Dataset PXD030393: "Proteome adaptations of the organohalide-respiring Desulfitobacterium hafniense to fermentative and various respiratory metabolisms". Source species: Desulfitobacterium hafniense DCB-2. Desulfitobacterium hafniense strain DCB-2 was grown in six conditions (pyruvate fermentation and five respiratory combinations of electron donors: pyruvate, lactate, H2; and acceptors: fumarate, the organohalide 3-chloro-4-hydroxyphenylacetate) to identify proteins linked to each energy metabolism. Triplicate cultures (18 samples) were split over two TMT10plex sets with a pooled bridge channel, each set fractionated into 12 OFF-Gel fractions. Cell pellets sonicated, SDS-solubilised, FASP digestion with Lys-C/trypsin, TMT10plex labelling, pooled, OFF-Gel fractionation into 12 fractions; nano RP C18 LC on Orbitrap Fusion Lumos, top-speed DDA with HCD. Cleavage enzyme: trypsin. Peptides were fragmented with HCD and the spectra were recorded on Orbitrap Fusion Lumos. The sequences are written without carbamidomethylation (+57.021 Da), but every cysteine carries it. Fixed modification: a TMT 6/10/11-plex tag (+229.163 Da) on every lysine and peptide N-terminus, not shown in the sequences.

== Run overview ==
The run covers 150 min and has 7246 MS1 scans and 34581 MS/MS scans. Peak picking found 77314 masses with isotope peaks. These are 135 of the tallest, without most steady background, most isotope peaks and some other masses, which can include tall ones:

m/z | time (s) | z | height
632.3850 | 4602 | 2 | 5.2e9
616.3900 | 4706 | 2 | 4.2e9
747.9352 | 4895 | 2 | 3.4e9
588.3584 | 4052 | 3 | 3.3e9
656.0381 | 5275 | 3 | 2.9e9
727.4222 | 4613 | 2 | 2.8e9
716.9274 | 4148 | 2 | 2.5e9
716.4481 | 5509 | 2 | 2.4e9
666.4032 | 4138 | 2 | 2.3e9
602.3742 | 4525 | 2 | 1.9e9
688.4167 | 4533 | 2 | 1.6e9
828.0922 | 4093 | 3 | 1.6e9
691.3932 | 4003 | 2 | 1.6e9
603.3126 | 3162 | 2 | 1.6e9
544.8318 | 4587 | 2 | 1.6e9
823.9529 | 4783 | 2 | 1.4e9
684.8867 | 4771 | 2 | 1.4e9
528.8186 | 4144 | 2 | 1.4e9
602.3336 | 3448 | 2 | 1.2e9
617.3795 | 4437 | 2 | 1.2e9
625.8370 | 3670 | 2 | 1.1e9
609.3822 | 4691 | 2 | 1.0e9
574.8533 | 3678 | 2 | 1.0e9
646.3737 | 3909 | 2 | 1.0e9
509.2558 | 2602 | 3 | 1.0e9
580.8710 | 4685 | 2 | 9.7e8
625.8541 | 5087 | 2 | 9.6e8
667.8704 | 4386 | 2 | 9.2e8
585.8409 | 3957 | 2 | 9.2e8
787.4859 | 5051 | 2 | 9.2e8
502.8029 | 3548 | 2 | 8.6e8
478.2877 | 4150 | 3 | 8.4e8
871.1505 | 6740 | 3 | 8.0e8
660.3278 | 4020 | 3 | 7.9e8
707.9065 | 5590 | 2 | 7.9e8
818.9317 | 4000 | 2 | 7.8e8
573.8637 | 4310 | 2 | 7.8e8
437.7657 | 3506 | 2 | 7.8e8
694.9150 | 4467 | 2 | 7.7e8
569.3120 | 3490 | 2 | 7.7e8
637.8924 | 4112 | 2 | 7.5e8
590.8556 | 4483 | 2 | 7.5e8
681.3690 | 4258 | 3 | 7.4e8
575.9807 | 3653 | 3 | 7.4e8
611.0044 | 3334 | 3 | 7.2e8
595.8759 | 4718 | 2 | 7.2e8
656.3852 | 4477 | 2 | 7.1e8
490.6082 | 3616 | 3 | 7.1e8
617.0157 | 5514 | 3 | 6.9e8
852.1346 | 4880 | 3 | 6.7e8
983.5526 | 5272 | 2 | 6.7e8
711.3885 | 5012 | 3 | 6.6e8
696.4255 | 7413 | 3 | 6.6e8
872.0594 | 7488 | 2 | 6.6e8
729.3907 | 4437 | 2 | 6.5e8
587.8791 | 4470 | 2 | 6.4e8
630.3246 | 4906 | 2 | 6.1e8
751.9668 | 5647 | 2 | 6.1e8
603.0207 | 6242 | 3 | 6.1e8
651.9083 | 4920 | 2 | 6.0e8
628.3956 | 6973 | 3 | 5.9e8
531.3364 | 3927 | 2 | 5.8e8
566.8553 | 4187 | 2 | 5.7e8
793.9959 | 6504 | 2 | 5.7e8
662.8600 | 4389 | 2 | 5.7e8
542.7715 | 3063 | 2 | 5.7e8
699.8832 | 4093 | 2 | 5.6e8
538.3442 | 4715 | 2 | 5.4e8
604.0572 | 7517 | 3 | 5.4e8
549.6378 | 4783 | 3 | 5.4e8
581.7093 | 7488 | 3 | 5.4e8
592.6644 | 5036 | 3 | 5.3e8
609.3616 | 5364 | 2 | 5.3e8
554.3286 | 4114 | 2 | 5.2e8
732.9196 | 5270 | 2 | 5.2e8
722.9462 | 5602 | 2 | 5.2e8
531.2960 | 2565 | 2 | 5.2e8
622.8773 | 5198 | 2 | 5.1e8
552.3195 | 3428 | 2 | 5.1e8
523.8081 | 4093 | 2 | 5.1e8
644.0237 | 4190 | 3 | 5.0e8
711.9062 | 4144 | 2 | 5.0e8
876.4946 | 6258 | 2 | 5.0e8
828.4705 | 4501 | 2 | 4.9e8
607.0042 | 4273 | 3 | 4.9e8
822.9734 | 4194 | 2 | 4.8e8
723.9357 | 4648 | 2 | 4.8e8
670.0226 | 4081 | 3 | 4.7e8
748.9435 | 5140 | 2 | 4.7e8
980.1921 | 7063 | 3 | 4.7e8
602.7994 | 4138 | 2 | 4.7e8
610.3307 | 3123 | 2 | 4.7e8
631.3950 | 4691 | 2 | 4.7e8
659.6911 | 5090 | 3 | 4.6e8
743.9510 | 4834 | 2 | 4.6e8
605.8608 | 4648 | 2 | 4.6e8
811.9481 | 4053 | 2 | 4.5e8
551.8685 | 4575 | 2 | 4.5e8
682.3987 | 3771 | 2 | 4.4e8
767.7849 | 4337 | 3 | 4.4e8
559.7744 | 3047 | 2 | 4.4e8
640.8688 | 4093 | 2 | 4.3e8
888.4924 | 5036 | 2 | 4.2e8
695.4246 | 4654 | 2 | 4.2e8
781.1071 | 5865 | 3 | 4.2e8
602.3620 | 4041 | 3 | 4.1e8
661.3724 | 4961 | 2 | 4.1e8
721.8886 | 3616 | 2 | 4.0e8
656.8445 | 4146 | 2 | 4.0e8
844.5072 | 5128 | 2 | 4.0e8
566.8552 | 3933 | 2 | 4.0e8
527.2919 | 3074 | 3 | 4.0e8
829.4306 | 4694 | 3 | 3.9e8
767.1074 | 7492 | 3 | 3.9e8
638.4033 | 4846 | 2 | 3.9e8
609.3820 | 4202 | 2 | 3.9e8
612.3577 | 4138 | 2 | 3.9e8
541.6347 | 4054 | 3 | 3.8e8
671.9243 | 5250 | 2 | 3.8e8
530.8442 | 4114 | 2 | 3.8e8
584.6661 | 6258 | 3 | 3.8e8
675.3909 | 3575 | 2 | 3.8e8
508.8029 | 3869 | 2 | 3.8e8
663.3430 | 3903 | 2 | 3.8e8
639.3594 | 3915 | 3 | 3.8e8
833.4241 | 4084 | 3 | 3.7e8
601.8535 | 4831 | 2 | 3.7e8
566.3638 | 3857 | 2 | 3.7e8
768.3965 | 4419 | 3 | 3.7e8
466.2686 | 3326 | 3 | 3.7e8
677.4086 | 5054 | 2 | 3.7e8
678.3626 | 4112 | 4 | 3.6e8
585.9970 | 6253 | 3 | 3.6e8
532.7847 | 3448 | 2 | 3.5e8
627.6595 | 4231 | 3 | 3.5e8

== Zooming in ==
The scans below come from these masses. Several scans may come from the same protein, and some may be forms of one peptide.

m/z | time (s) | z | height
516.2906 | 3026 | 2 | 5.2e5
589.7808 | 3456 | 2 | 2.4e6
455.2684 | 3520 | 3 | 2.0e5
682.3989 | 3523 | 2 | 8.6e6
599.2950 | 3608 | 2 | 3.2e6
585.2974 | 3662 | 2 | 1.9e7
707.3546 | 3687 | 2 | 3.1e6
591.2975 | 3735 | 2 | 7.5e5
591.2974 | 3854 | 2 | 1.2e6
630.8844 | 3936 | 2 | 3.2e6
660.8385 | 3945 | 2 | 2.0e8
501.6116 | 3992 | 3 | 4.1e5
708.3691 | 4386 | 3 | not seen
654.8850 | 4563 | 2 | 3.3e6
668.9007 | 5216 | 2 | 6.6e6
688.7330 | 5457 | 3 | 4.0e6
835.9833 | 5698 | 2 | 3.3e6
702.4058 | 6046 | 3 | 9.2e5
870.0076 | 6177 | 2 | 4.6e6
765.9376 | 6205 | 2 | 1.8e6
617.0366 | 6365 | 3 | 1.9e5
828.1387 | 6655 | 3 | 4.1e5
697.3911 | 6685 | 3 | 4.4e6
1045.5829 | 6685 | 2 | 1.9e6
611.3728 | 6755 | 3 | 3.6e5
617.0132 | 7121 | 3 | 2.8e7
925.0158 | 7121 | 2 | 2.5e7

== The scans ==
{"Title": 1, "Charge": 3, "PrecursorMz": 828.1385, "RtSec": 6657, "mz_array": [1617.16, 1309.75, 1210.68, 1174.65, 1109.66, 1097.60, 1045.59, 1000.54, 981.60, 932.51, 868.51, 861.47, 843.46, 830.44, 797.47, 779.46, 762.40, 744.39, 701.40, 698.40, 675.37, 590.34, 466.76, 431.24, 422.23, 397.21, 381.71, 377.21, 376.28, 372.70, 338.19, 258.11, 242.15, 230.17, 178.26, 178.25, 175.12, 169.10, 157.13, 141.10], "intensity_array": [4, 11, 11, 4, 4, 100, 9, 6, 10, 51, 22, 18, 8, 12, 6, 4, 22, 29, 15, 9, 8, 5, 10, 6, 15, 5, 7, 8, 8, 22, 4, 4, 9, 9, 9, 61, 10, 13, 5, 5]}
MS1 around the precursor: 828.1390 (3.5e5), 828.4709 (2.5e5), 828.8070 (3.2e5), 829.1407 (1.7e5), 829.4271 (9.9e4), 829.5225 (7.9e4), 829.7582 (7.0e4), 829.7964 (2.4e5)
Assignment: M[Oxidation]INASVAIQVLPAVEGQEVIR
Match probability: 0.99
Source protein: Thiamine-binding protein domain-containing protein (Dhaf_0876, B8FX53)
Peaks accounted for:
y1 175.12
y6 701.40
y7 830.44
y9 1000.54
y10 1097.60
y11 1210.68
y12 1309.75
b1 377.21
b4 675.37
b5 762.40
b6 861.47
b7 932.51
b8 1045.59
b5-CH4SO 698.40
b5-H2O 744.39
b6-CH4SO 797.47
b6-H2O 843.46
b7-CH4SO 868.51
b8-CH4SO 981.60
b9-CH4SO 1109.66
internal PA-CO 141.10
internal PA 169.10
internal IQ 242.15
internal QE 258.11
internal PAVE 397.21
cleaved tag 230.17

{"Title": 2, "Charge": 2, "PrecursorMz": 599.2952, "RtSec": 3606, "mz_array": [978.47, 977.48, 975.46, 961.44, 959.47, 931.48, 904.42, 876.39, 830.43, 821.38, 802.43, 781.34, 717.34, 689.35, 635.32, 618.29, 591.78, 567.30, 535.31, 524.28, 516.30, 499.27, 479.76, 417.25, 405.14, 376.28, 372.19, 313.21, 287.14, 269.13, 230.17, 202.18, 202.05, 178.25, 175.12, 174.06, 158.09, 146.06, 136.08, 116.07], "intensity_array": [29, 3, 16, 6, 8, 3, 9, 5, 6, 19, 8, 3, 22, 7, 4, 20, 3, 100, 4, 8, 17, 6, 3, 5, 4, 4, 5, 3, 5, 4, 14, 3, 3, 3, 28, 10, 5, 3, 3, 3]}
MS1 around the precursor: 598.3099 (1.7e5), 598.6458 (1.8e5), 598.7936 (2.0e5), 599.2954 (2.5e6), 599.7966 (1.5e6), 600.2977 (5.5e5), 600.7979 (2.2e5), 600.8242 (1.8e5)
Assignment: M[Oxidation]GEW[Dioxidation]IER
Match probability: 0.90
Source protein: Sulfite reductase, dissimilatory-type beta subunit (Dhaf_0253, B8G0Q2)
Peaks accounted for:
y1 175.12
y3 417.25
y4 635.32
y6 821.38
b4 781.34
y1-NH3 158.09
y2-NH3 287.14
y4-NH3 618.29
b3-CH4SO 499.27
b4-CH4SO 717.34
b5-CH4SO 830.43
b6-CH4SO 959.47
prec-CH4SO++ 567.30
internal GEW[Dioxidation] 405.14
cleaved tag 230.17

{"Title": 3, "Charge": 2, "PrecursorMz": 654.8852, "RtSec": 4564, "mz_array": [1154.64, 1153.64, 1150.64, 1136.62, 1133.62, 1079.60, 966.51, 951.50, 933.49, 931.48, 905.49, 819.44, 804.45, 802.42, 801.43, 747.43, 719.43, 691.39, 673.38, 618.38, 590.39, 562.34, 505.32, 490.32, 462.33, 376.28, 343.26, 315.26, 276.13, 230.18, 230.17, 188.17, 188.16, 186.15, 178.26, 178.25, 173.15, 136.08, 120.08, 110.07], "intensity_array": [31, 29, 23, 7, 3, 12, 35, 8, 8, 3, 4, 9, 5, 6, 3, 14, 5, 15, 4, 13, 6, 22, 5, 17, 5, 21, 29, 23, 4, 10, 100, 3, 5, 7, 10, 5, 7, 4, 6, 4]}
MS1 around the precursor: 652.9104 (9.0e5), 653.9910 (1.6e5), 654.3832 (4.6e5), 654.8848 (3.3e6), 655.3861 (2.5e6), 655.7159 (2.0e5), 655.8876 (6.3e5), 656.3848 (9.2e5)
Assignment: IFQEGEK
Match probability: 0.99
Source protein: FMN-binding domain protein (Dhaf_0025, B8FXY9)
Peaks accounted for:
y1 376.28
y2 505.32
y3 562.34
y4 691.39
y5 819.44
y6 966.51
b1 343.26
b2 490.32
b3 618.38
b4 747.43
b5 804.45
b6 933.49
y4-H2O 673.38
y5-H2O 801.43
y5-NH3 802.42
a1 315.26
a2 462.33
a3 590.39
a4 719.43
a6 905.49
internal FQ 276.13
immonium F 120.08
cleaved tag 230.17

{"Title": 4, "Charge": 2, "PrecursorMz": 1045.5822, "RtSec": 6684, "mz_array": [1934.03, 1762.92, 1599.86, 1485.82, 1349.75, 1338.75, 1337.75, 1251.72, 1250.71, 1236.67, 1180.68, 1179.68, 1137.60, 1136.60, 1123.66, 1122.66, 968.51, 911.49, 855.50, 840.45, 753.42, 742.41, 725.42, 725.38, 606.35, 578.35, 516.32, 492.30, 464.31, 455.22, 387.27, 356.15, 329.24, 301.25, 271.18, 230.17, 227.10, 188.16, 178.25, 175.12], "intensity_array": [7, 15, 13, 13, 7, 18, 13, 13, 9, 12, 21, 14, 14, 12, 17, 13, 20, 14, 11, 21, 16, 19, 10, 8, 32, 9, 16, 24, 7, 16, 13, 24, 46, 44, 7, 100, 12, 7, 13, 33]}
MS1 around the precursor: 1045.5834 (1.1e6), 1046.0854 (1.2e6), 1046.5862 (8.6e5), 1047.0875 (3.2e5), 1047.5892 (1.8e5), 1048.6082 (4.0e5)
Assignment: VYNFSAGPAVLPEEVLR
Match probability: 0.99
Source protein: Phosphoserine aminotransferase (serC, B8FWT2)
Peaks accounted for:
y1 175.12
y3 387.27
y4 516.32
y6 742.41
y7 855.50
y10 1122.66
y11 1179.68
y12 1250.71
y13 1337.75
b1 329.24
b2 492.30
b3 606.35
b4 753.42
b5 840.45
b6 911.49
b7 968.51
b9 1136.60
y2-NH3 271.18
y6-NH3 725.38
a1 301.25
a2 464.31
a3 578.35
a4 725.42
internal PE 227.10
internal PEE 356.15
internal PEEV 455.22
cleaved tag 230.17
y10 isotope 1123.66
b9 isotope 1137.60
y12 isotope 1251.72
y13 isotope 1338.75

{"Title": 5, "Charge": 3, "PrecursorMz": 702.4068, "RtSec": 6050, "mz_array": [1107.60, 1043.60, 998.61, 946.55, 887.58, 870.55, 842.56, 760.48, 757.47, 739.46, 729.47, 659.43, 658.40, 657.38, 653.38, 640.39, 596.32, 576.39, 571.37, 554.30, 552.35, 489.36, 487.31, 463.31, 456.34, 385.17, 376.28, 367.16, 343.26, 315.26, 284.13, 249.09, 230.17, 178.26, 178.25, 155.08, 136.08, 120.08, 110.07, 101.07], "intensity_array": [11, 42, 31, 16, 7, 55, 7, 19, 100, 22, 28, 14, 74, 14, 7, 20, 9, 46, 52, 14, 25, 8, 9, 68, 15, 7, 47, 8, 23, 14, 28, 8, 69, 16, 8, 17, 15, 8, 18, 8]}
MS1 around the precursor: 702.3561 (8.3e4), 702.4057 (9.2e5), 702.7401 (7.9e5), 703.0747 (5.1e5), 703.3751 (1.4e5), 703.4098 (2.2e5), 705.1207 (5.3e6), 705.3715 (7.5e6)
Assignment: LIDSVIQPGETM[Oxidation]LSK
Match probability: 0.99
Source protein: Non-specific serine/threonine protein kinase (Dhaf_2499, B8FUB3)
Peaks accounted for:
y1 376.28
y2 463.31
y3 576.39
y8 1107.60
y8++ 554.30
b1 343.26
b2 456.34
b3 571.37
b4 658.40
b5 757.47
b6 870.55
b7 998.61
y4-CH4SO 659.43
y5-CH4SO 760.48
y7-CH4SO 946.55
y8-CH4SO 1043.60
b4-H2O 640.39
b5-H2O 739.46
a1 315.26
a5 729.47
a6 842.56
internal PG 155.08
internal TM[Oxidation] 249.09
internal PGE 284.13
internal PGET 385.17
immonium Q 101.07
cleaved tag 230.17

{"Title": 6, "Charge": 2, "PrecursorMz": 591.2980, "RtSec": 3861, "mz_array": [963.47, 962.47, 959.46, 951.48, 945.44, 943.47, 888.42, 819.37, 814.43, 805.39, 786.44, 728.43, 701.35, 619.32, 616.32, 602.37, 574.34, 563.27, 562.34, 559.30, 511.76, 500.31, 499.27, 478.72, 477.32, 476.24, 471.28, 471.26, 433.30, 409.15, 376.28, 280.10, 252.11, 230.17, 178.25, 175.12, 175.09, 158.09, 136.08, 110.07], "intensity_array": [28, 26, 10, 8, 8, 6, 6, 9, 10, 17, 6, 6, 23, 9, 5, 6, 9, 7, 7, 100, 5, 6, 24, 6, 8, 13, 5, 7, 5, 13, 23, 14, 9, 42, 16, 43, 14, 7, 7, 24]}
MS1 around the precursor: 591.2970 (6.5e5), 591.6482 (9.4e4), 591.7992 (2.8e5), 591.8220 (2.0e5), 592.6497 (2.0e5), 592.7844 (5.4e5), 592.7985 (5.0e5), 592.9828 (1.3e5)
Assignment: M[Oxidation]GEW[Oxidation]IER
Match probability: 0.40
Other contenders: none of these [0.60]
Source protein: Sulfite reductase, dissimilatory-type beta subunit (Dhaf_0253, B8G0Q2), if the peptide is right
Peaks accounted for:
y1 175.12
y4 619.32
y6 805.39
b3 563.27
y1-NH3 158.09
b3-CH4SO 499.27
b4-CH4SO 701.35
b5-CH4SO 814.43
b6-CH4SO 943.47
prec-CH4SO++ 559.30
cleaved tag 230.17

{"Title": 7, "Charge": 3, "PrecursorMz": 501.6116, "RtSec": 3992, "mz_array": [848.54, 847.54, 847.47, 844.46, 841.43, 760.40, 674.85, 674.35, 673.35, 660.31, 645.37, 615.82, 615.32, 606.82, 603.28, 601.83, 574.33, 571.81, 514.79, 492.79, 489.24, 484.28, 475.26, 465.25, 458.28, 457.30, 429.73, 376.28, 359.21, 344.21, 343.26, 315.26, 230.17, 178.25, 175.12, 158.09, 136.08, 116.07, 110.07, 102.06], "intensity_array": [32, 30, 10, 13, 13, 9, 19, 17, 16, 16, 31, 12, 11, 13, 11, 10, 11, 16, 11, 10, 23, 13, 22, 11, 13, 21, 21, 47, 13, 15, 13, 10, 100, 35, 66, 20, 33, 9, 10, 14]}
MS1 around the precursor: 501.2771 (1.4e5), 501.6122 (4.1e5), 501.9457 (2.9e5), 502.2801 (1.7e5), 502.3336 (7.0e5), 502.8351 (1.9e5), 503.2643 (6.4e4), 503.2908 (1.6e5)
Assignment: DRLEDAVNSVR
Match probability: 0.99
Source protein: 60 kDa chaperonin (Dhaf_0719, B8FVZ7)
Peaks accounted for:
y1 175.12
y4 475.26
y5 574.33
y6 645.37
y7 760.40
b5++ 429.73
b6++ 465.25
b7++ 514.79
b8++ 571.81
b9++ 615.32
y1-NH3 158.09
b2-NH3 484.28
b5-NH3 841.43
immonium E 102.06
cleaved tag 230.17
b9++ isotope 615.82

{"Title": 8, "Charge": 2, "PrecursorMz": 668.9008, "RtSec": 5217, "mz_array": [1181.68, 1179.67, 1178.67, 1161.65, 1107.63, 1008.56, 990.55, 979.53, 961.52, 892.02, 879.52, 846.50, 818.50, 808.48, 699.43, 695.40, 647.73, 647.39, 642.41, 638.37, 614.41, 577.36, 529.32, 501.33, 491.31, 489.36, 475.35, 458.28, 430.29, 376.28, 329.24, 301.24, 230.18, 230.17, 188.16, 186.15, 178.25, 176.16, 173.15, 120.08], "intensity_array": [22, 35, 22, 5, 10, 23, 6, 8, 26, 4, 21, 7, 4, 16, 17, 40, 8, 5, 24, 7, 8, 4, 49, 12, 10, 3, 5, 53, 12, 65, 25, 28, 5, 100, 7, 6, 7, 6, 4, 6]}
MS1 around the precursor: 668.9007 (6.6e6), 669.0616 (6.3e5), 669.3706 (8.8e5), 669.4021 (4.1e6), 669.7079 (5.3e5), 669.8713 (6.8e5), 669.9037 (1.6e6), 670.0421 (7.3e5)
Assignment: VEAIGFDK
Match probability: 0.99
Source protein: Copper-exporting P-type ATPase (Dhaf_3727, B8FRI3)
Peaks accounted for:
y1 376.28
y2 491.31
y3 638.37
y4 695.40
y5 808.48
y6 879.52
y7 1008.56
b1 329.24
b2 458.28
b3 529.32
b4 642.41
b5 699.43
b6 846.50
b7 961.52
y7-H2O 990.55
a1 301.24
a2 430.29
a3 501.33
a4 614.41
a6 818.50
immonium F 120.08
cleaved tag 230.17

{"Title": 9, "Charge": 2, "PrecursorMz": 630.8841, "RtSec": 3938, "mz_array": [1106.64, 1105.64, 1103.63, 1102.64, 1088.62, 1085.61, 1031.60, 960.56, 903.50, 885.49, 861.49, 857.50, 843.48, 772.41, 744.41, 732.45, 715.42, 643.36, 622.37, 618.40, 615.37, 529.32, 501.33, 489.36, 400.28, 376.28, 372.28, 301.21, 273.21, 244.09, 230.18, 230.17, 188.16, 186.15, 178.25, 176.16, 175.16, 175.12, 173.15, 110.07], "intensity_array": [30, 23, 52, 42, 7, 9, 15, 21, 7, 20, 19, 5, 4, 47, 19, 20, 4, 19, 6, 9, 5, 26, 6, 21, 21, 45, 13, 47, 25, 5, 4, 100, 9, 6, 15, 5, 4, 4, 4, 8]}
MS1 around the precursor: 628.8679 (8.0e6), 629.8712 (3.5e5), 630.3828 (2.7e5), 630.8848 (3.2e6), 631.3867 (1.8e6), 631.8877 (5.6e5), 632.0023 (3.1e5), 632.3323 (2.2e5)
Assignment: AVENEIK
Match probability: 0.95
Source protein: histidine kinase (Dhaf_2939, B8FYN9)
Peaks accounted for:
y1 376.28
y2 489.36
y3 618.40
y4 732.45
y5 861.49
y6 960.56
b1 301.21
b2 400.28
b3 529.32
b4 643.36
b5 772.41
b6 885.49
y4-NH3 715.42
y5-H2O 843.48
a1 273.21
a2 372.28
a3 501.33
a4 615.37
a5 744.41
a6 857.50
prec-NH3++ 622.37
internal EN 244.09
cleaved tag 230.17

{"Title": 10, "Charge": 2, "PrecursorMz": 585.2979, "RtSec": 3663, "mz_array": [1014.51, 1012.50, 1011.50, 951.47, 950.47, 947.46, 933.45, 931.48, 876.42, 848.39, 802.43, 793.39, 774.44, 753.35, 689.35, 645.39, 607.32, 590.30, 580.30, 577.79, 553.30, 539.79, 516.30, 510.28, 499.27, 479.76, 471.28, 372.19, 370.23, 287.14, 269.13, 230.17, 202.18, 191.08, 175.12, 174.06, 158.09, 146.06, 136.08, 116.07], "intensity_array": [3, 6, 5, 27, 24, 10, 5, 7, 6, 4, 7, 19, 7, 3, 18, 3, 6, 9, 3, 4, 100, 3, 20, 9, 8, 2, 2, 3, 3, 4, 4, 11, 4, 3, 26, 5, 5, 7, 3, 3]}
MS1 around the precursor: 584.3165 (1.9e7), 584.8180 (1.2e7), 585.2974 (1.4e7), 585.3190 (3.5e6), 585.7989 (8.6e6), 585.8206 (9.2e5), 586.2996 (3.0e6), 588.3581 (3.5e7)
Relative to scan 2, this peptide measures about 27.99 Da lighter. Shared peaks include that scan's y1. Shifted by that mass: scan 2's b4 to 753.35, y4 to 607.32, y6 to 793.39.
Assignment: M[Oxidation]GEW[Trp->Kynurenin]IER
Match probability: 0.90
Source protein: Sulfite reductase, dissimilatory-type beta subunit (Dhaf_0253, B8G0Q2)
Peaks accounted for:
y1 175.12
y4 607.32
y6 793.39
b4 753.35
y1-NH3 158.09
y2-NH3 287.14
y4-NH3 590.30
b2-CH4SO 370.23
b3-CH4SO 499.27
b4-CH4SO 689.35
b5-CH4SO 802.43
b6-CH4SO 931.48
prec-CH4SO++ 553.30
cleaved tag 230.17

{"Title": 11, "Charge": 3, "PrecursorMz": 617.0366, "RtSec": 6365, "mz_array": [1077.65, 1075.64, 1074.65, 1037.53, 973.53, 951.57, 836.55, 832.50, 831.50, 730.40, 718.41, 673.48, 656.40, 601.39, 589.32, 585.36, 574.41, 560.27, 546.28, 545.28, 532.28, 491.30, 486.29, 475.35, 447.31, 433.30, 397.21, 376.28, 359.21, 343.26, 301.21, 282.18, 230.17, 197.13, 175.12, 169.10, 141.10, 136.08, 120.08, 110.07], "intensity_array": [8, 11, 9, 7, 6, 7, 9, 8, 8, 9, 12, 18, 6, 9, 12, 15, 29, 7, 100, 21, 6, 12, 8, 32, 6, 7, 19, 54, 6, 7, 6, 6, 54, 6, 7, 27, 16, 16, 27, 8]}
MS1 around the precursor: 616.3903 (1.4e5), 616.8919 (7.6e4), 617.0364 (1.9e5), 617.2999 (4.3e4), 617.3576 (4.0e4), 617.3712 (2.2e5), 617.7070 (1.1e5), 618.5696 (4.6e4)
Assignment: VGFQGIITIEEGK
Match probability: 0.90
Source protein: 60 kDa chaperonin (Dhaf_0719, B8FVZ7)
Peaks accounted for:
y1 376.28
y2 433.30
b5 718.41
b6 831.50
immonium F 120.08
cleaved tag 230.17
b6 isotope 832.50

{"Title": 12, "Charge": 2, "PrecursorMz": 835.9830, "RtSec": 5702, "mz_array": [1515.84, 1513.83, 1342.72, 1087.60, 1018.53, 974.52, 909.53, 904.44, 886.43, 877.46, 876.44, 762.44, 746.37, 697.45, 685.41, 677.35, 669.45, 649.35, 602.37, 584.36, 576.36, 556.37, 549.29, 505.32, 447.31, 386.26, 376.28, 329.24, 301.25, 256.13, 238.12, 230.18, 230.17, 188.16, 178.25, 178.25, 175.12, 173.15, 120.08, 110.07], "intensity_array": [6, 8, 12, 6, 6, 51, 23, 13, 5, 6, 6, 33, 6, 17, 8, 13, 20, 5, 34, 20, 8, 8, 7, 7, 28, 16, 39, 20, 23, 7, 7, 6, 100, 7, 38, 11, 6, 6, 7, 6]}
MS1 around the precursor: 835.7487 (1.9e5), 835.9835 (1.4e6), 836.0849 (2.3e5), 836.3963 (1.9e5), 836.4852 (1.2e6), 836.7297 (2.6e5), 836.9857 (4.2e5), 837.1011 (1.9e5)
Assignment: VGPTLPDWEAK
Match probability: 0.99
Source protein: NAD-dependent epimerase/dehydratase (Dhaf_4183, B8FTU9)
Peaks accounted for:
y1 376.28
y2 447.31
y3 576.36
y4 762.44
y5 877.46
y6 974.52
y7 1087.60
y10 1342.72
b1 329.24
b2 386.26
b4 584.36
b5 697.45
b7 909.53
a1 301.25
a4 556.37
a5 669.45
internal GPT-H2O 238.12
internal GPT 256.13
cleaved tag 230.17

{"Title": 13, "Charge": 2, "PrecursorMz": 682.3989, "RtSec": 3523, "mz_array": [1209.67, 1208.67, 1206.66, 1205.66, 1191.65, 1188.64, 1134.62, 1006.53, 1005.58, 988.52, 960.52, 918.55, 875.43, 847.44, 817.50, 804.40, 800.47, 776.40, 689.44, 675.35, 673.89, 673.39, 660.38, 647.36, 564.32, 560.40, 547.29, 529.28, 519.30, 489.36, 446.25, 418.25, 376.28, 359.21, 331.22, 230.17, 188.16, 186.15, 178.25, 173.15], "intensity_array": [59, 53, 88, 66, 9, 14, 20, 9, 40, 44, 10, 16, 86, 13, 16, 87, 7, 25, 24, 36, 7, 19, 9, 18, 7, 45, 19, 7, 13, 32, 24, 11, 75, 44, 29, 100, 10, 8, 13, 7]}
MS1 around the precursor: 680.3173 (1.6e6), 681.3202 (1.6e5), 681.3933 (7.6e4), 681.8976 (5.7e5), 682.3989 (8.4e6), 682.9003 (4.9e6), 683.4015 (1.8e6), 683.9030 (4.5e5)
Assignment: ESTQEAIK
Match probability: 0.99
Source protein: Copper-exporting P-type ATPase (Dhaf_3727, B8FRI3)
Peaks accounted for:
y1 376.28
y2 489.36
y3 560.40
y4 689.44
y5 817.50
y6 918.55
y7 1005.58
b1 359.21
b2 446.25
b3 547.29
b4 675.35
b5 804.40
b6 875.43
b7 988.52
y5-NH3 800.47
b3-H2O 529.28
a1 331.22
a2 418.25
a3 519.30
a4 647.36
a5 776.40
a6 847.44
a7 960.52
prec-H2O++ 673.39
prec-NH3++ 673.89
cleaved tag 230.17

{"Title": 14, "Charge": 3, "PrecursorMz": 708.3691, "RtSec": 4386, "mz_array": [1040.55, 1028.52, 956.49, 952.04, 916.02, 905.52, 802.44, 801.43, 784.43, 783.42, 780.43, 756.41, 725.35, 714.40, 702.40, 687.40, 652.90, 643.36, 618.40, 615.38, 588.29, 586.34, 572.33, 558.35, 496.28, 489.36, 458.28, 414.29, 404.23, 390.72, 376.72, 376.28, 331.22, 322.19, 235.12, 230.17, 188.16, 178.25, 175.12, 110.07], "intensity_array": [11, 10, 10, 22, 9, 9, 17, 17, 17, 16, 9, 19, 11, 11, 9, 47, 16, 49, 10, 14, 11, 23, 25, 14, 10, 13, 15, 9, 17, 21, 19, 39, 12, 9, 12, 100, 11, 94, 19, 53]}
Assignment: ALGDGHM[Oxidation]GVDSGYEIK
Match probability: 0.99
Source protein: Uncharacterized protein (Dhaf_1093, B8FZS9)
Peaks accounted for:
y1 376.28
y2 489.36
y3 618.40
y7 1040.55
b2 414.29
b4 586.34
b5 643.36
b6 780.43
b6++ 390.72
a4 558.35
immonium H 110.07
cleaved tag 230.17

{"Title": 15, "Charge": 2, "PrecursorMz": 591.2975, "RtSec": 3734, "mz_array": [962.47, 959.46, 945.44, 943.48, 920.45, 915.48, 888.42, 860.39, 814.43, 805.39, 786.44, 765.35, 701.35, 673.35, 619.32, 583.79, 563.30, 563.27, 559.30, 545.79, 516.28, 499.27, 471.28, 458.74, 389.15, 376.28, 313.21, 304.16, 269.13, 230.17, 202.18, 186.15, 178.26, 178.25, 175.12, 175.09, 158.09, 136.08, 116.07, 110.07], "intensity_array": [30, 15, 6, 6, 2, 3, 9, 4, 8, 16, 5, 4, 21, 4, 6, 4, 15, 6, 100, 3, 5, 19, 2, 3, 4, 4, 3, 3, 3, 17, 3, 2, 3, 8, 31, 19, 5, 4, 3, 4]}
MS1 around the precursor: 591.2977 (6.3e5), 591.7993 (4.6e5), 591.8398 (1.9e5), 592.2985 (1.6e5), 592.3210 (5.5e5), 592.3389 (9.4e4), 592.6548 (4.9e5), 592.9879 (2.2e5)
Compared with scan 10, this peptide measures about 12.00 Da heavier. The peaks in common include scan 10's y1. Shifted by that mass: that scan's b4 to 765.35, y4 to 619.32, y6 to 805.39.
Assignment: M[Oxidation]GEW[Oxidation]IER
Match probability: 0.90
Source protein: Sulfite reductase, dissimilatory-type beta subunit (Dhaf_0253, B8G0Q2)
Peaks accounted for:
y1 175.12
y2 304.16
y4 619.32
y6 805.39
b3 563.27
b4 765.35
y1-NH3 158.09
b3-CH4SO 499.27
b4-CH4SO 701.35
b5-CH4SO 814.43
b6-CH4SO 943.48
prec-CH4SO++ 559.30
cleaved tag 230.17

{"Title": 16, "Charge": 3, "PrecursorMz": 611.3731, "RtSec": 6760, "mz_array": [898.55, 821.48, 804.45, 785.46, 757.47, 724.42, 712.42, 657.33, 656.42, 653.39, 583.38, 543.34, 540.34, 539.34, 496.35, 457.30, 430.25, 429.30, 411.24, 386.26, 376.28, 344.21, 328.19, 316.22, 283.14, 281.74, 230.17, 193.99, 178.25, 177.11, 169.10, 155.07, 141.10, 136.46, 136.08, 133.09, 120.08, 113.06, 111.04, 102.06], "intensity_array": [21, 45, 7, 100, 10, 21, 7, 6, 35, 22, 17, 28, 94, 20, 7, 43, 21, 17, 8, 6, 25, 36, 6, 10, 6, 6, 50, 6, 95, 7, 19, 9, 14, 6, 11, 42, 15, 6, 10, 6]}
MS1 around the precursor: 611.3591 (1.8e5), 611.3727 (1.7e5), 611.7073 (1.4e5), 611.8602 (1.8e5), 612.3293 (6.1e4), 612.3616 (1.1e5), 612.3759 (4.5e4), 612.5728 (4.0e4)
Assignment: AELIELLPANYK
Match probability: 0.99
Source protein: Phage portal protein (Dhaf_4813, B8FZ56)
Peaks accounted for:
y1 376.28
y2 539.34
y3 653.39
y4 724.42
y5 821.48
y5++ 411.24
b2 430.25
b3 543.34
b4 656.42
b5 785.46
b6 898.55
y5-NH3 804.45
a5 757.47
internal PAN 283.14
immonium E 102.06
immonium Y 136.08
cleaved tag 230.17

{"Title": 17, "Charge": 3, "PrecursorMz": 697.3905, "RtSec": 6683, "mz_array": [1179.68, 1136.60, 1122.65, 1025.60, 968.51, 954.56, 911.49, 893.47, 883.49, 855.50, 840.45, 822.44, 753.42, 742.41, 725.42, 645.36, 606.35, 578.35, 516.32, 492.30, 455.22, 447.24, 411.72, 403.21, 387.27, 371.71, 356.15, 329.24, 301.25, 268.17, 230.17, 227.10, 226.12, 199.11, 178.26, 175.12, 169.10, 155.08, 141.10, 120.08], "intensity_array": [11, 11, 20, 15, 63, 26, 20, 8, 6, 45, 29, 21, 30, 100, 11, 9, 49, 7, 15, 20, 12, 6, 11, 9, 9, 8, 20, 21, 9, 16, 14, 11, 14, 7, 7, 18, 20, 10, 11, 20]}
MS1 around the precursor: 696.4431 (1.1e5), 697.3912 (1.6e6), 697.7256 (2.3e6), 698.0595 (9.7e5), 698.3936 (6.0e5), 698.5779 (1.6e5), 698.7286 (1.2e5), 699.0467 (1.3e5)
Same neutral mass as scan 4, at another charge and at about the same time. Recurring here: scan 4's b9, y1, y3, y4, y6, y7, y10 and y11.
Assignment: VYNFSAGPAVLPEEVLR
Match probability: 0.99
Source protein: Phosphoserine aminotransferase (serC, B8FWT2)
Peaks accounted for:
y1 175.12
y3 387.27
y4 516.32
y5 645.36
y6 742.41
y6++ 371.71
y7 855.50
y8 954.56
y9 1025.60
y10 1122.65
y11 1179.68
b1 329.24
b2 492.30
b3 606.35
b4 753.42
b5 840.45
b6 911.49
b7 968.51
b9 1136.60
b5-H2O 822.44
b6-H2O 893.47
a1 301.25
a3 578.35
a4 725.42
a6 883.49
internal PA-CO 141.10
internal GP 155.08
internal PA 169.10
internal PE-CO 199.11
internal AGP 226.12
internal PE 227.10
internal PAV 268.17
internal PEE 356.15
internal PEEV 455.22
immonium F 120.08
cleaved tag 230.17

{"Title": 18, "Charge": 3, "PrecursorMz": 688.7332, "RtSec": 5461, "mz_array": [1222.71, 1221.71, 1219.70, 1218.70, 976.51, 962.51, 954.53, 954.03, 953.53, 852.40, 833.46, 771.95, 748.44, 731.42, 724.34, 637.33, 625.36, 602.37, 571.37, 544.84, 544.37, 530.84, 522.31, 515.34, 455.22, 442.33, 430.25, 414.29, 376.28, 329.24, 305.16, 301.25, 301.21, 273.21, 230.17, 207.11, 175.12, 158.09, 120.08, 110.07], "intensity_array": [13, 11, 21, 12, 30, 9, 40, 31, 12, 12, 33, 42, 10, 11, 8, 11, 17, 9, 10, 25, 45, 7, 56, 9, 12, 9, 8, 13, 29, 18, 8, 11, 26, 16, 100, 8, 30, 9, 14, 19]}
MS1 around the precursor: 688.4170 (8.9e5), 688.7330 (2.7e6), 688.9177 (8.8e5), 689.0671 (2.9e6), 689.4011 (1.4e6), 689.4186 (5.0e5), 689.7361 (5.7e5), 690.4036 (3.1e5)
Assignment: ALTSEKPLEDISFR
Match probability: 0.99
Source protein: PAS modulated sigma54 specific transcriptional regulator, Fis family (Dhaf_1727, B8FPV9)
Peaks accounted for:
y1 175.12
y4 522.31
y5 637.33
y8 976.51
b1 301.21
b2 414.29
b3 515.34
b4 602.37
b5 731.42
b6++ 544.84
b10++ 771.95
y1-NH3 158.09
y2-NH3 305.16
a1 273.21
internal PLED 455.22
immonium F 120.08
cleaved tag 230.17

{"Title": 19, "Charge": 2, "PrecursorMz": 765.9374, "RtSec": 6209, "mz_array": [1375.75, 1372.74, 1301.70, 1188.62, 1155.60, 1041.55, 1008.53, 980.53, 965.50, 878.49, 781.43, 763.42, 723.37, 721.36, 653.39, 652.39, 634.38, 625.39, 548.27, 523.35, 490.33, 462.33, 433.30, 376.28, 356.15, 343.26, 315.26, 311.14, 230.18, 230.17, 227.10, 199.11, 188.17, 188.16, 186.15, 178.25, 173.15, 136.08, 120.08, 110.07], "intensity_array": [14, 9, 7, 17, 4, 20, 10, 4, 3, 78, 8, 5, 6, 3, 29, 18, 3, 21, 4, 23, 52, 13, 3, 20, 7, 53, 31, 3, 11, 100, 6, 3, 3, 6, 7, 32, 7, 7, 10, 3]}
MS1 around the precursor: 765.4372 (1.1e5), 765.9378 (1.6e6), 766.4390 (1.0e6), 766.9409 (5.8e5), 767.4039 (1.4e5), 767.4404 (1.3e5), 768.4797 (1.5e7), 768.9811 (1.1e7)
Assignment: LFYPEEFK
Match probability: 0.99
Source protein: FMN-binding domain protein (Dhaf_0025, B8FXY9)
Peaks accounted for:
y1 376.28
y2 523.35
y3 652.39
y4 781.43
y5 878.49
y6 1041.55
y7 1188.62
b1 343.26
b2 490.33
b3 653.39
b6 1008.53
b7 1155.60
y3-H2O 634.38
y4-H2O 763.42
a1 315.26
a2 462.33
a3 625.39
a6 980.53
internal PE-CO 199.11
internal PE 227.10
internal FY 311.14
internal PEE 356.15
immonium F 120.08
immonium Y 136.08
cleaved tag 230.17

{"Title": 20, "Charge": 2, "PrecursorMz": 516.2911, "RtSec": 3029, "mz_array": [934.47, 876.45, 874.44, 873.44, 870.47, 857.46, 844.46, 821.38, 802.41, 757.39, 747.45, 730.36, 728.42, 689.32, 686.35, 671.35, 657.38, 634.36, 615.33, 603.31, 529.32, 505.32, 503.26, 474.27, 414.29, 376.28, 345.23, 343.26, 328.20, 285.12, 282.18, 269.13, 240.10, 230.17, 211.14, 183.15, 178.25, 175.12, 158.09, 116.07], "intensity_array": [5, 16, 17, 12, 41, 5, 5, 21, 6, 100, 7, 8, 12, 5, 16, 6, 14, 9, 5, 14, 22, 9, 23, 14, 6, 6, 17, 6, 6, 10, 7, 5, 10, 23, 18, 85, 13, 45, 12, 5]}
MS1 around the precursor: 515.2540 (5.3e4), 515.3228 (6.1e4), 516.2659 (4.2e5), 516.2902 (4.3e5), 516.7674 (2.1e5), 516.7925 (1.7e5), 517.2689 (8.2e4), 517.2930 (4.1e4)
Assignment: LADQAER
Match probability: 0.99
Source protein: DNA 3'-5' helicase (Dhaf_0673, B8FVV2)
Peaks accounted for:
y1 175.12
y4 503.26
y6 689.32
b1 343.26
b2 414.29
b3 529.32
b4 657.38
b5 728.42
b6 857.46
y1-NH3 158.09
cleaved tag 230.17

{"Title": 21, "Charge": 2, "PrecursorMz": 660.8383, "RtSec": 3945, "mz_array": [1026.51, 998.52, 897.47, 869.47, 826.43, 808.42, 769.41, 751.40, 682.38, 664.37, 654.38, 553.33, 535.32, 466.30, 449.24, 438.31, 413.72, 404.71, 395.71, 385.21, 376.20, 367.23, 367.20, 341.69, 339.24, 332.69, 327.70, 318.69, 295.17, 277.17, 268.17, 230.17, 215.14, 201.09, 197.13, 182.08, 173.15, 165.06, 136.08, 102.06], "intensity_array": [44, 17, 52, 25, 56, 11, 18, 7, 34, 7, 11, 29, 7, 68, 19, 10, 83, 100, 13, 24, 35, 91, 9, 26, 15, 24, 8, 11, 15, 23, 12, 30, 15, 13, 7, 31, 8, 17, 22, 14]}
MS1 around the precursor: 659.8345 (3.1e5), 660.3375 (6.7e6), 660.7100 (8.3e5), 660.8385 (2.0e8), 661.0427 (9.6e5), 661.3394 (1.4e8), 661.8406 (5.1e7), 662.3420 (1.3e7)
Assignment: HVSESGAELY
Match probability: 0.99
Source protein: Sulfite reductase, dissimilatory-type beta subunit (Dhaf_0253, B8G0Q2)
Peaks accounted for:
y1 182.08
y2 295.17
b1 367.23
b2 466.30
b3 553.33
b4 682.38
b5 769.41
b5++ 385.21
b6 826.43
b6++ 413.72
b7 897.47
b7++ 449.24
b8 1026.51
b3-H2O 535.32
b4-H2O 664.37
b5-H2O 751.40
b5-H2O++ 376.20
b6-H2O 808.42
b6-H2O++ 404.71
a1 339.24
a2 438.31
a4 654.38
a7 869.47
a8 998.52
internal AE 201.09
immonium E 102.06
immonium Y 136.08
cleaved tag 230.17

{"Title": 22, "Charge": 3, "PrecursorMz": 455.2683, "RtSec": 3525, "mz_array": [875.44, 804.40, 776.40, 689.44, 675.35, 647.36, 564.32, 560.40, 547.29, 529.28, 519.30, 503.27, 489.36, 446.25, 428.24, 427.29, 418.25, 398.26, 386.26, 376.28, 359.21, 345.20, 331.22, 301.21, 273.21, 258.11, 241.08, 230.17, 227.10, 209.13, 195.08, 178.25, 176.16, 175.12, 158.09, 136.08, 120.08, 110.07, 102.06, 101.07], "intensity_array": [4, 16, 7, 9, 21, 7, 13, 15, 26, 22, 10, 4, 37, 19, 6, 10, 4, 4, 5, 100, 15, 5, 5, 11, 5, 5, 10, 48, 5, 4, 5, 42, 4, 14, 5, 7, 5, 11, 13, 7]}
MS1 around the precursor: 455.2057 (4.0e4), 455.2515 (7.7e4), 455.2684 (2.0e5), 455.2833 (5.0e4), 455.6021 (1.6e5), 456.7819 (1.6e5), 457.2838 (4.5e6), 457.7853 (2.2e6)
The same neutral mass as scan 13, at another charge and at about the same time. The peaks in common include scan 13's b3, b4, b5, b6, y1, y2, y3 and y4.
Assignment: ESTQEAIK
Match probability: 0.99
Source protein: Copper-exporting P-type ATPase (Dhaf_3727, B8FRI3)
Peaks accounted for:
y1 376.28
y2 489.36
y3 560.40
y4 689.44
b1 359.21
b2 446.25
b3 547.29
b4 675.35
b5 804.40
b6 875.44
b2-H2O 428.24
b3-H2O 529.28
a1 331.22
a2 418.25
a3 519.30
a4 647.36
a5 776.40
internal QE 258.11
immonium Q 101.07
immonium E 102.06
cleaved tag 230.17

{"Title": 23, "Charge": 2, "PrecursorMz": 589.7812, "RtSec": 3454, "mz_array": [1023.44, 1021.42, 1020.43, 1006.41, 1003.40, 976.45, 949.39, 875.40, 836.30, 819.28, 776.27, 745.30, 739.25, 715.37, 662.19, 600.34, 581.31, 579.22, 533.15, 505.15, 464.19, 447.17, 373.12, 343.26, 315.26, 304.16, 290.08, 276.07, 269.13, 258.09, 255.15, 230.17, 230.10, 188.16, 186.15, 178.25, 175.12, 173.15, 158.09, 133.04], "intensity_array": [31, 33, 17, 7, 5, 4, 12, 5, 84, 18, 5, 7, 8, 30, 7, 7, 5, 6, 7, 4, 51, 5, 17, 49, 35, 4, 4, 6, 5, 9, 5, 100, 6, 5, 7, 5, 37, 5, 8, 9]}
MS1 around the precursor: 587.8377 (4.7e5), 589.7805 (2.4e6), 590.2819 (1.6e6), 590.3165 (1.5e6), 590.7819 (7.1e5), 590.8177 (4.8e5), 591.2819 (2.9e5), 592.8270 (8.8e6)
Assignment: LPCDCER
Match probability: 0.99
Source protein: Putative ComF operon protein (Dhaf_3069, B8G031)
Peaks accounted for:
y1 175.12
y2 304.16
y3 464.19
y4 579.22
y5 739.25
y6 836.30
b1 343.26
b3 600.34
b4 715.37
b5 875.40
y1-NH3 158.09
y3-NH3 447.17
y6-NH3 819.28
a1 315.26
internal PC-CO 230.10
internal PC 258.09
internal CD 276.07
internal CE 290.08
internal PCD 373.12
internal PCDC 533.15
internal PCDCE 662.19
immonium C(cam) 133.04
cleaved tag 230.17

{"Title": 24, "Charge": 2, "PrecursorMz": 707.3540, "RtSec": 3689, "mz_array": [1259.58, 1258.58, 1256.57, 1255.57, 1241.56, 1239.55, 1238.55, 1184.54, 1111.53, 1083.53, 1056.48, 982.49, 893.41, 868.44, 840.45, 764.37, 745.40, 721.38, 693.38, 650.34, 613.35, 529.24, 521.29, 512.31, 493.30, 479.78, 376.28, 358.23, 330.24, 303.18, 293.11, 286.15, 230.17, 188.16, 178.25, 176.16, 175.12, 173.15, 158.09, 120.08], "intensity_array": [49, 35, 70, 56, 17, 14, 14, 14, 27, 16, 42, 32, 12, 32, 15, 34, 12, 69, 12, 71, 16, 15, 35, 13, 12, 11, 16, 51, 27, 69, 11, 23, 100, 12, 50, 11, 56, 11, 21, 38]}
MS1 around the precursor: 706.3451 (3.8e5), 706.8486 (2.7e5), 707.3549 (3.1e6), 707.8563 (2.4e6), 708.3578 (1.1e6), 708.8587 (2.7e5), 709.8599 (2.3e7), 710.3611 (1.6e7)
Assignment: QYEAFNEQR
Match probability: 0.99
Source protein: Non-specific serine/threonine protein kinase (Dhaf_2499, B8FUB3)
Peaks accounted for:
y1 175.12
y2 303.18
y6 764.37
y7 893.41
y8 1056.48
b1 358.23
b2 521.29
b3 650.34
b4 721.38
b5 868.44
b6 982.49
b7 1111.53
y1-NH3 158.09
y2-NH3 286.15
y4-NH3 529.24
a1 330.24
a2 493.30
a4 693.38
a5 840.45
a7 1083.53
internal YE 293.11
immonium F 120.08
cleaved tag 230.17

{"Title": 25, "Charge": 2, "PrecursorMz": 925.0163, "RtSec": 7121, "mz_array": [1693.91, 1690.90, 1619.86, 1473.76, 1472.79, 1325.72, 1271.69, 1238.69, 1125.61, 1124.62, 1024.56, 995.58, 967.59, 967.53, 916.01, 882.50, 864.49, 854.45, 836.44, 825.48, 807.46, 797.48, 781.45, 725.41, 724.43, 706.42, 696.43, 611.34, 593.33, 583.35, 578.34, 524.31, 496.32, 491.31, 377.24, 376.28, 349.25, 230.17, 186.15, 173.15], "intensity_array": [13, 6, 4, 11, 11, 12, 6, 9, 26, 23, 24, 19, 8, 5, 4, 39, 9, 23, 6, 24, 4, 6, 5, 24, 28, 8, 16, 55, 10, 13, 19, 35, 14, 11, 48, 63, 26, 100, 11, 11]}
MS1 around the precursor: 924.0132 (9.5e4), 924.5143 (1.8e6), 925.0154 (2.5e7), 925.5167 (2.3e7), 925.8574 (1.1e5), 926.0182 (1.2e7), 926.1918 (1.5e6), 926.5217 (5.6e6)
Assignment: FFSLTGIEFSDK
Match probability: 0.99
Source protein: Sulfite reductase, dissimilatory-type beta subunit (Dhaf_0253, B8G0Q2)
Peaks accounted for:
y1 376.28
y2 491.31
y3 578.34
y4 725.41
y5 854.45
y6 967.53
y7 1024.56
y8 1125.61
y9 1238.69
y10 1325.72
y11 1472.79
b1 377.24
b2 524.31
b3 611.34
b4 724.43
b5 825.48
b6 882.50
b7 995.58
b8 1124.62
b9 1271.69
b11 1473.76
y5-H2O 836.44
b3-H2O 593.33
b4-H2O 706.42
b5-H2O 807.46
b6-H2O 864.49
a1 349.25
a2 496.32
a3 583.35
a4 696.43
a5 797.48
a7 967.59
prec-H2O++ 916.01
cleaved tag 230.17

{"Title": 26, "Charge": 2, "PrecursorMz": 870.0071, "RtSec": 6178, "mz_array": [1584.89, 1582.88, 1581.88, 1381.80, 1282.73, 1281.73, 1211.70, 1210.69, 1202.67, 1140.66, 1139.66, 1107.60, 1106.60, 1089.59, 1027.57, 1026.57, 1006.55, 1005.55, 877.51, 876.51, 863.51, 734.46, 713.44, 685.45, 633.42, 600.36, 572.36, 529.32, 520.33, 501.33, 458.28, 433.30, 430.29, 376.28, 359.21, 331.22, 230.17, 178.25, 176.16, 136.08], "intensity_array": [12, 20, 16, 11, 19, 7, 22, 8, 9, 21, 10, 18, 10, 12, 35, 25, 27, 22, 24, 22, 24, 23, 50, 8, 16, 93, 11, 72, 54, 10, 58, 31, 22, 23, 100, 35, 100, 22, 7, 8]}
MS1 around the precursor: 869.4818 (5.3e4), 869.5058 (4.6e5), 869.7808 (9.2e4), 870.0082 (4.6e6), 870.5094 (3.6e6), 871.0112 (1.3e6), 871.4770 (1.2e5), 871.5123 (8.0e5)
Assignment: EVAALYETISGK
Match probability: 0.99
Source protein: NAD-dependent epimerase/dehydratase (Dhaf_4183, B8FTU9)
Peaks accounted for:
y1 376.28
y2 433.30
y3 520.33
y4 633.42
y5 734.46
y6 863.51
y7 1026.57
y8 1139.66
y9 1210.69
y10 1281.73
b1 359.21
b2 458.28
b3 529.32
b4 600.36
b5 713.44
b6 876.51
b7 1005.55
b8 1106.60
a1 331.22
a2 430.29
a3 501.33
a4 572.36
a5 685.45
immonium Y 136.08
cleaved tag 230.17
b6 isotope 877.51
b7 isotope 1006.55

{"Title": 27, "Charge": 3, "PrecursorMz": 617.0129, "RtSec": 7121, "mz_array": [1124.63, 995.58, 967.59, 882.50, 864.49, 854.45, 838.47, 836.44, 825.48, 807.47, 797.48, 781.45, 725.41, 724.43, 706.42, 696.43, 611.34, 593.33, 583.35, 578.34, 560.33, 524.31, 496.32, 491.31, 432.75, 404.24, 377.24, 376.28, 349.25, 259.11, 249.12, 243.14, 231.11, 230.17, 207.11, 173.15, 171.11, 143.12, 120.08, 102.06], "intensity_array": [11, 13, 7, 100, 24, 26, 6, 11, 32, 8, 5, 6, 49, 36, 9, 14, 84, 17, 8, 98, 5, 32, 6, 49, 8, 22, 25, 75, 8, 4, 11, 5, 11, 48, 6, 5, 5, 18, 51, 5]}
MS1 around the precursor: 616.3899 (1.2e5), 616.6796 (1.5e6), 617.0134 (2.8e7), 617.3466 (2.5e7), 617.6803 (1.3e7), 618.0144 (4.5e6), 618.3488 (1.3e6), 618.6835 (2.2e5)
Same neutral mass as scan 25, at another charge and at about the same time. Shared peaks include scan 25's b6, b7, b8, y1, y2, y3, y4 and y5.
Assignment: FFSLTGIEFSDK
Match probability: 0.99
Source protein: Sulfite reductase, dissimilatory-type beta subunit (Dhaf_0253, B8G0Q2)
Peaks accounted for:
y1 376.28
y2 491.31
y3 578.34
y4 725.41
y5 854.45
b1 377.24
b2 524.31
b3 611.34
b4 724.43
b5 825.48
b6 882.50
b7 995.58
b8 1124.63
y3-H2O 560.33
y5-H2O 836.44
b3-H2O 593.33
b4-H2O 706.42
b5-H2O 807.47
b6-H2O 864.49
a1 349.25
a2 496.32
a3 583.35
a4 696.43
a5 797.48
a7 967.59
internal GI-CO 143.12
internal GI 171.11
internal IE 243.14
immonium E 102.06
immonium F 120.08
cleaved tag 230.17

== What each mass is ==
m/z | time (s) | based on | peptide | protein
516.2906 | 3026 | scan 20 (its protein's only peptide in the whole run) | LADQAER | DNA 3'-5' helicase (B8FVV2) (rests on one peptide)
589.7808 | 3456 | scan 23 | LPCDCER | Putative ComF operon protein (B8G031)
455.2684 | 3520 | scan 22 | ESTQEAIK | Copper-exporting P-type ATPase (B8FRI3)
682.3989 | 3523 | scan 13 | ESTQEAIK | Copper-exporting P-type ATPase (B8FRI3)
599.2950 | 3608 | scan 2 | M[Oxidation]GEW[Dioxidation]IER | Sulfite reductase, dissimilatory-type beta subunit (B8G0Q2)
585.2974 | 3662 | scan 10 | M[Oxidation]GEW[Trp->Kynurenin]IER | Sulfite reductase, dissimilatory-type beta subunit (B8G0Q2)
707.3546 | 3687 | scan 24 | QYEAFNEQR | Non-specific serine/threonine protein kinase (B8FUB3)
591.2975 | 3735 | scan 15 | M[Oxidation]GEW[Oxidation]IER | Sulfite reductase, dissimilatory-type beta subunit (B8G0Q2)
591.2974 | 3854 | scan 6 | M[Oxidation]GEW[Oxidation]IER (only a guess) | Sulfite reductase, dissimilatory-type beta subunit (B8G0Q2), if the peptide is right
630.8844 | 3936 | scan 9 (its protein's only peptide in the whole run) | AVENEIK | histidine kinase (B8FYN9) (rests on one peptide)
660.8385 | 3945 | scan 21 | HVSESGAELY | Sulfite reductase, dissimilatory-type beta subunit (B8G0Q2)
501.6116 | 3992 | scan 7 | DRLEDAVNSVR | 60 kDa chaperonin (B8FVZ7)
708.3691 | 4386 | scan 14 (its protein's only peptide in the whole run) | ALGDGHM[Oxidation]GVDSGYEIK | Uncharacterized protein (B8FZS9) (rests on one peptide)
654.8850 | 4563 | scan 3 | IFQEGEK | FMN-binding domain protein (B8FXY9)
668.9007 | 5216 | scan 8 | VEAIGFDK | Copper-exporting P-type ATPase (B8FRI3)
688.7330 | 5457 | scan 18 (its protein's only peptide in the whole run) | ALTSEKPLEDISFR | PAS modulated sigma54 specific transcriptional regulator, Fis family (B8FPV9) (rests on one peptide)
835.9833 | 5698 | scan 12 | VGPTLPDWEAK | NAD-dependent epimerase/dehydratase (B8FTU9)
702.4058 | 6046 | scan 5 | LIDSVIQPGETM[Oxidation]LSK | Non-specific serine/threonine protein kinase (B8FUB3)
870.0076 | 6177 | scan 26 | EVAALYETISGK | NAD-dependent epimerase/dehydratase (B8FTU9)
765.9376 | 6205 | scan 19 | LFYPEEFK | FMN-binding domain protein (B8FXY9)
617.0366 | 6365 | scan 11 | VGFQGIITIEEGK | 60 kDa chaperonin (B8FVZ7)
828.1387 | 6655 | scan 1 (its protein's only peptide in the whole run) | M[Oxidation]INASVAIQVLPAVEGQEVIR | Thiamine-binding protein domain-containing protein (B8FX53) (rests on one peptide)
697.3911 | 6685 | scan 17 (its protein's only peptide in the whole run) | VYNFSAGPAVLPEEVLR | serC (rests on one peptide)
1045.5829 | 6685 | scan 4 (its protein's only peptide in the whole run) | VYNFSAGPAVLPEEVLR | serC (rests on one peptide)
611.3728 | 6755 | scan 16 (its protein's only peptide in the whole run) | AELIELLPANYK | Phage portal protein (B8FZ56) (rests on one peptide)
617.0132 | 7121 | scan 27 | FFSLTGIEFSDK | Sulfite reductase, dissimilatory-type beta subunit (B8G0Q2)
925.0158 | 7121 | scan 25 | FFSLTGIEFSDK | Sulfite reductase, dissimilatory-type beta subunit (B8G0Q2)

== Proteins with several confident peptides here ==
- Scans 2, 10, 15, 21, 25 and 27: 3 peptides of Sulfite reductase, dissimilatory-type beta subunit (Dhaf_0253, B8G0Q2). These scans cover residues 39-48, 309-315 and 321-332 of its 352 residues. Scan 6 may belong here too.
- Scans 3 and 19: 2 peptides of FMN-binding domain protein (Dhaf_0025, B8FXY9). These scans cover residues 310-316 and 473-480 of its 517 residues.
- Scans 5 and 24: 2 peptides of Non-specific serine/threonine protein kinase (Dhaf_2499, B8FUB3). These scans cover residues 209-217 and 1055-1069 of its 1082 residues.
- Scans 7 and 11: 2 peptides of 60 kDa chaperonin (Dhaf_0719, B8FVZ7). These scans cover residues 167-179 and 392-402 of its 523 residues.
- Scans 8, 13 and 22: 2 peptides of Copper-exporting P-type ATPase (Dhaf_3727, B8FRI3). These scans cover residues 655-662 and 793-800 of its 976 residues.
- Scans 12 and 26: 2 peptides of NAD-dependent epimerase/dehydratase (Dhaf_4183, B8FTU9). These scans cover residues 240-251 and 272-282 of its 295 residues.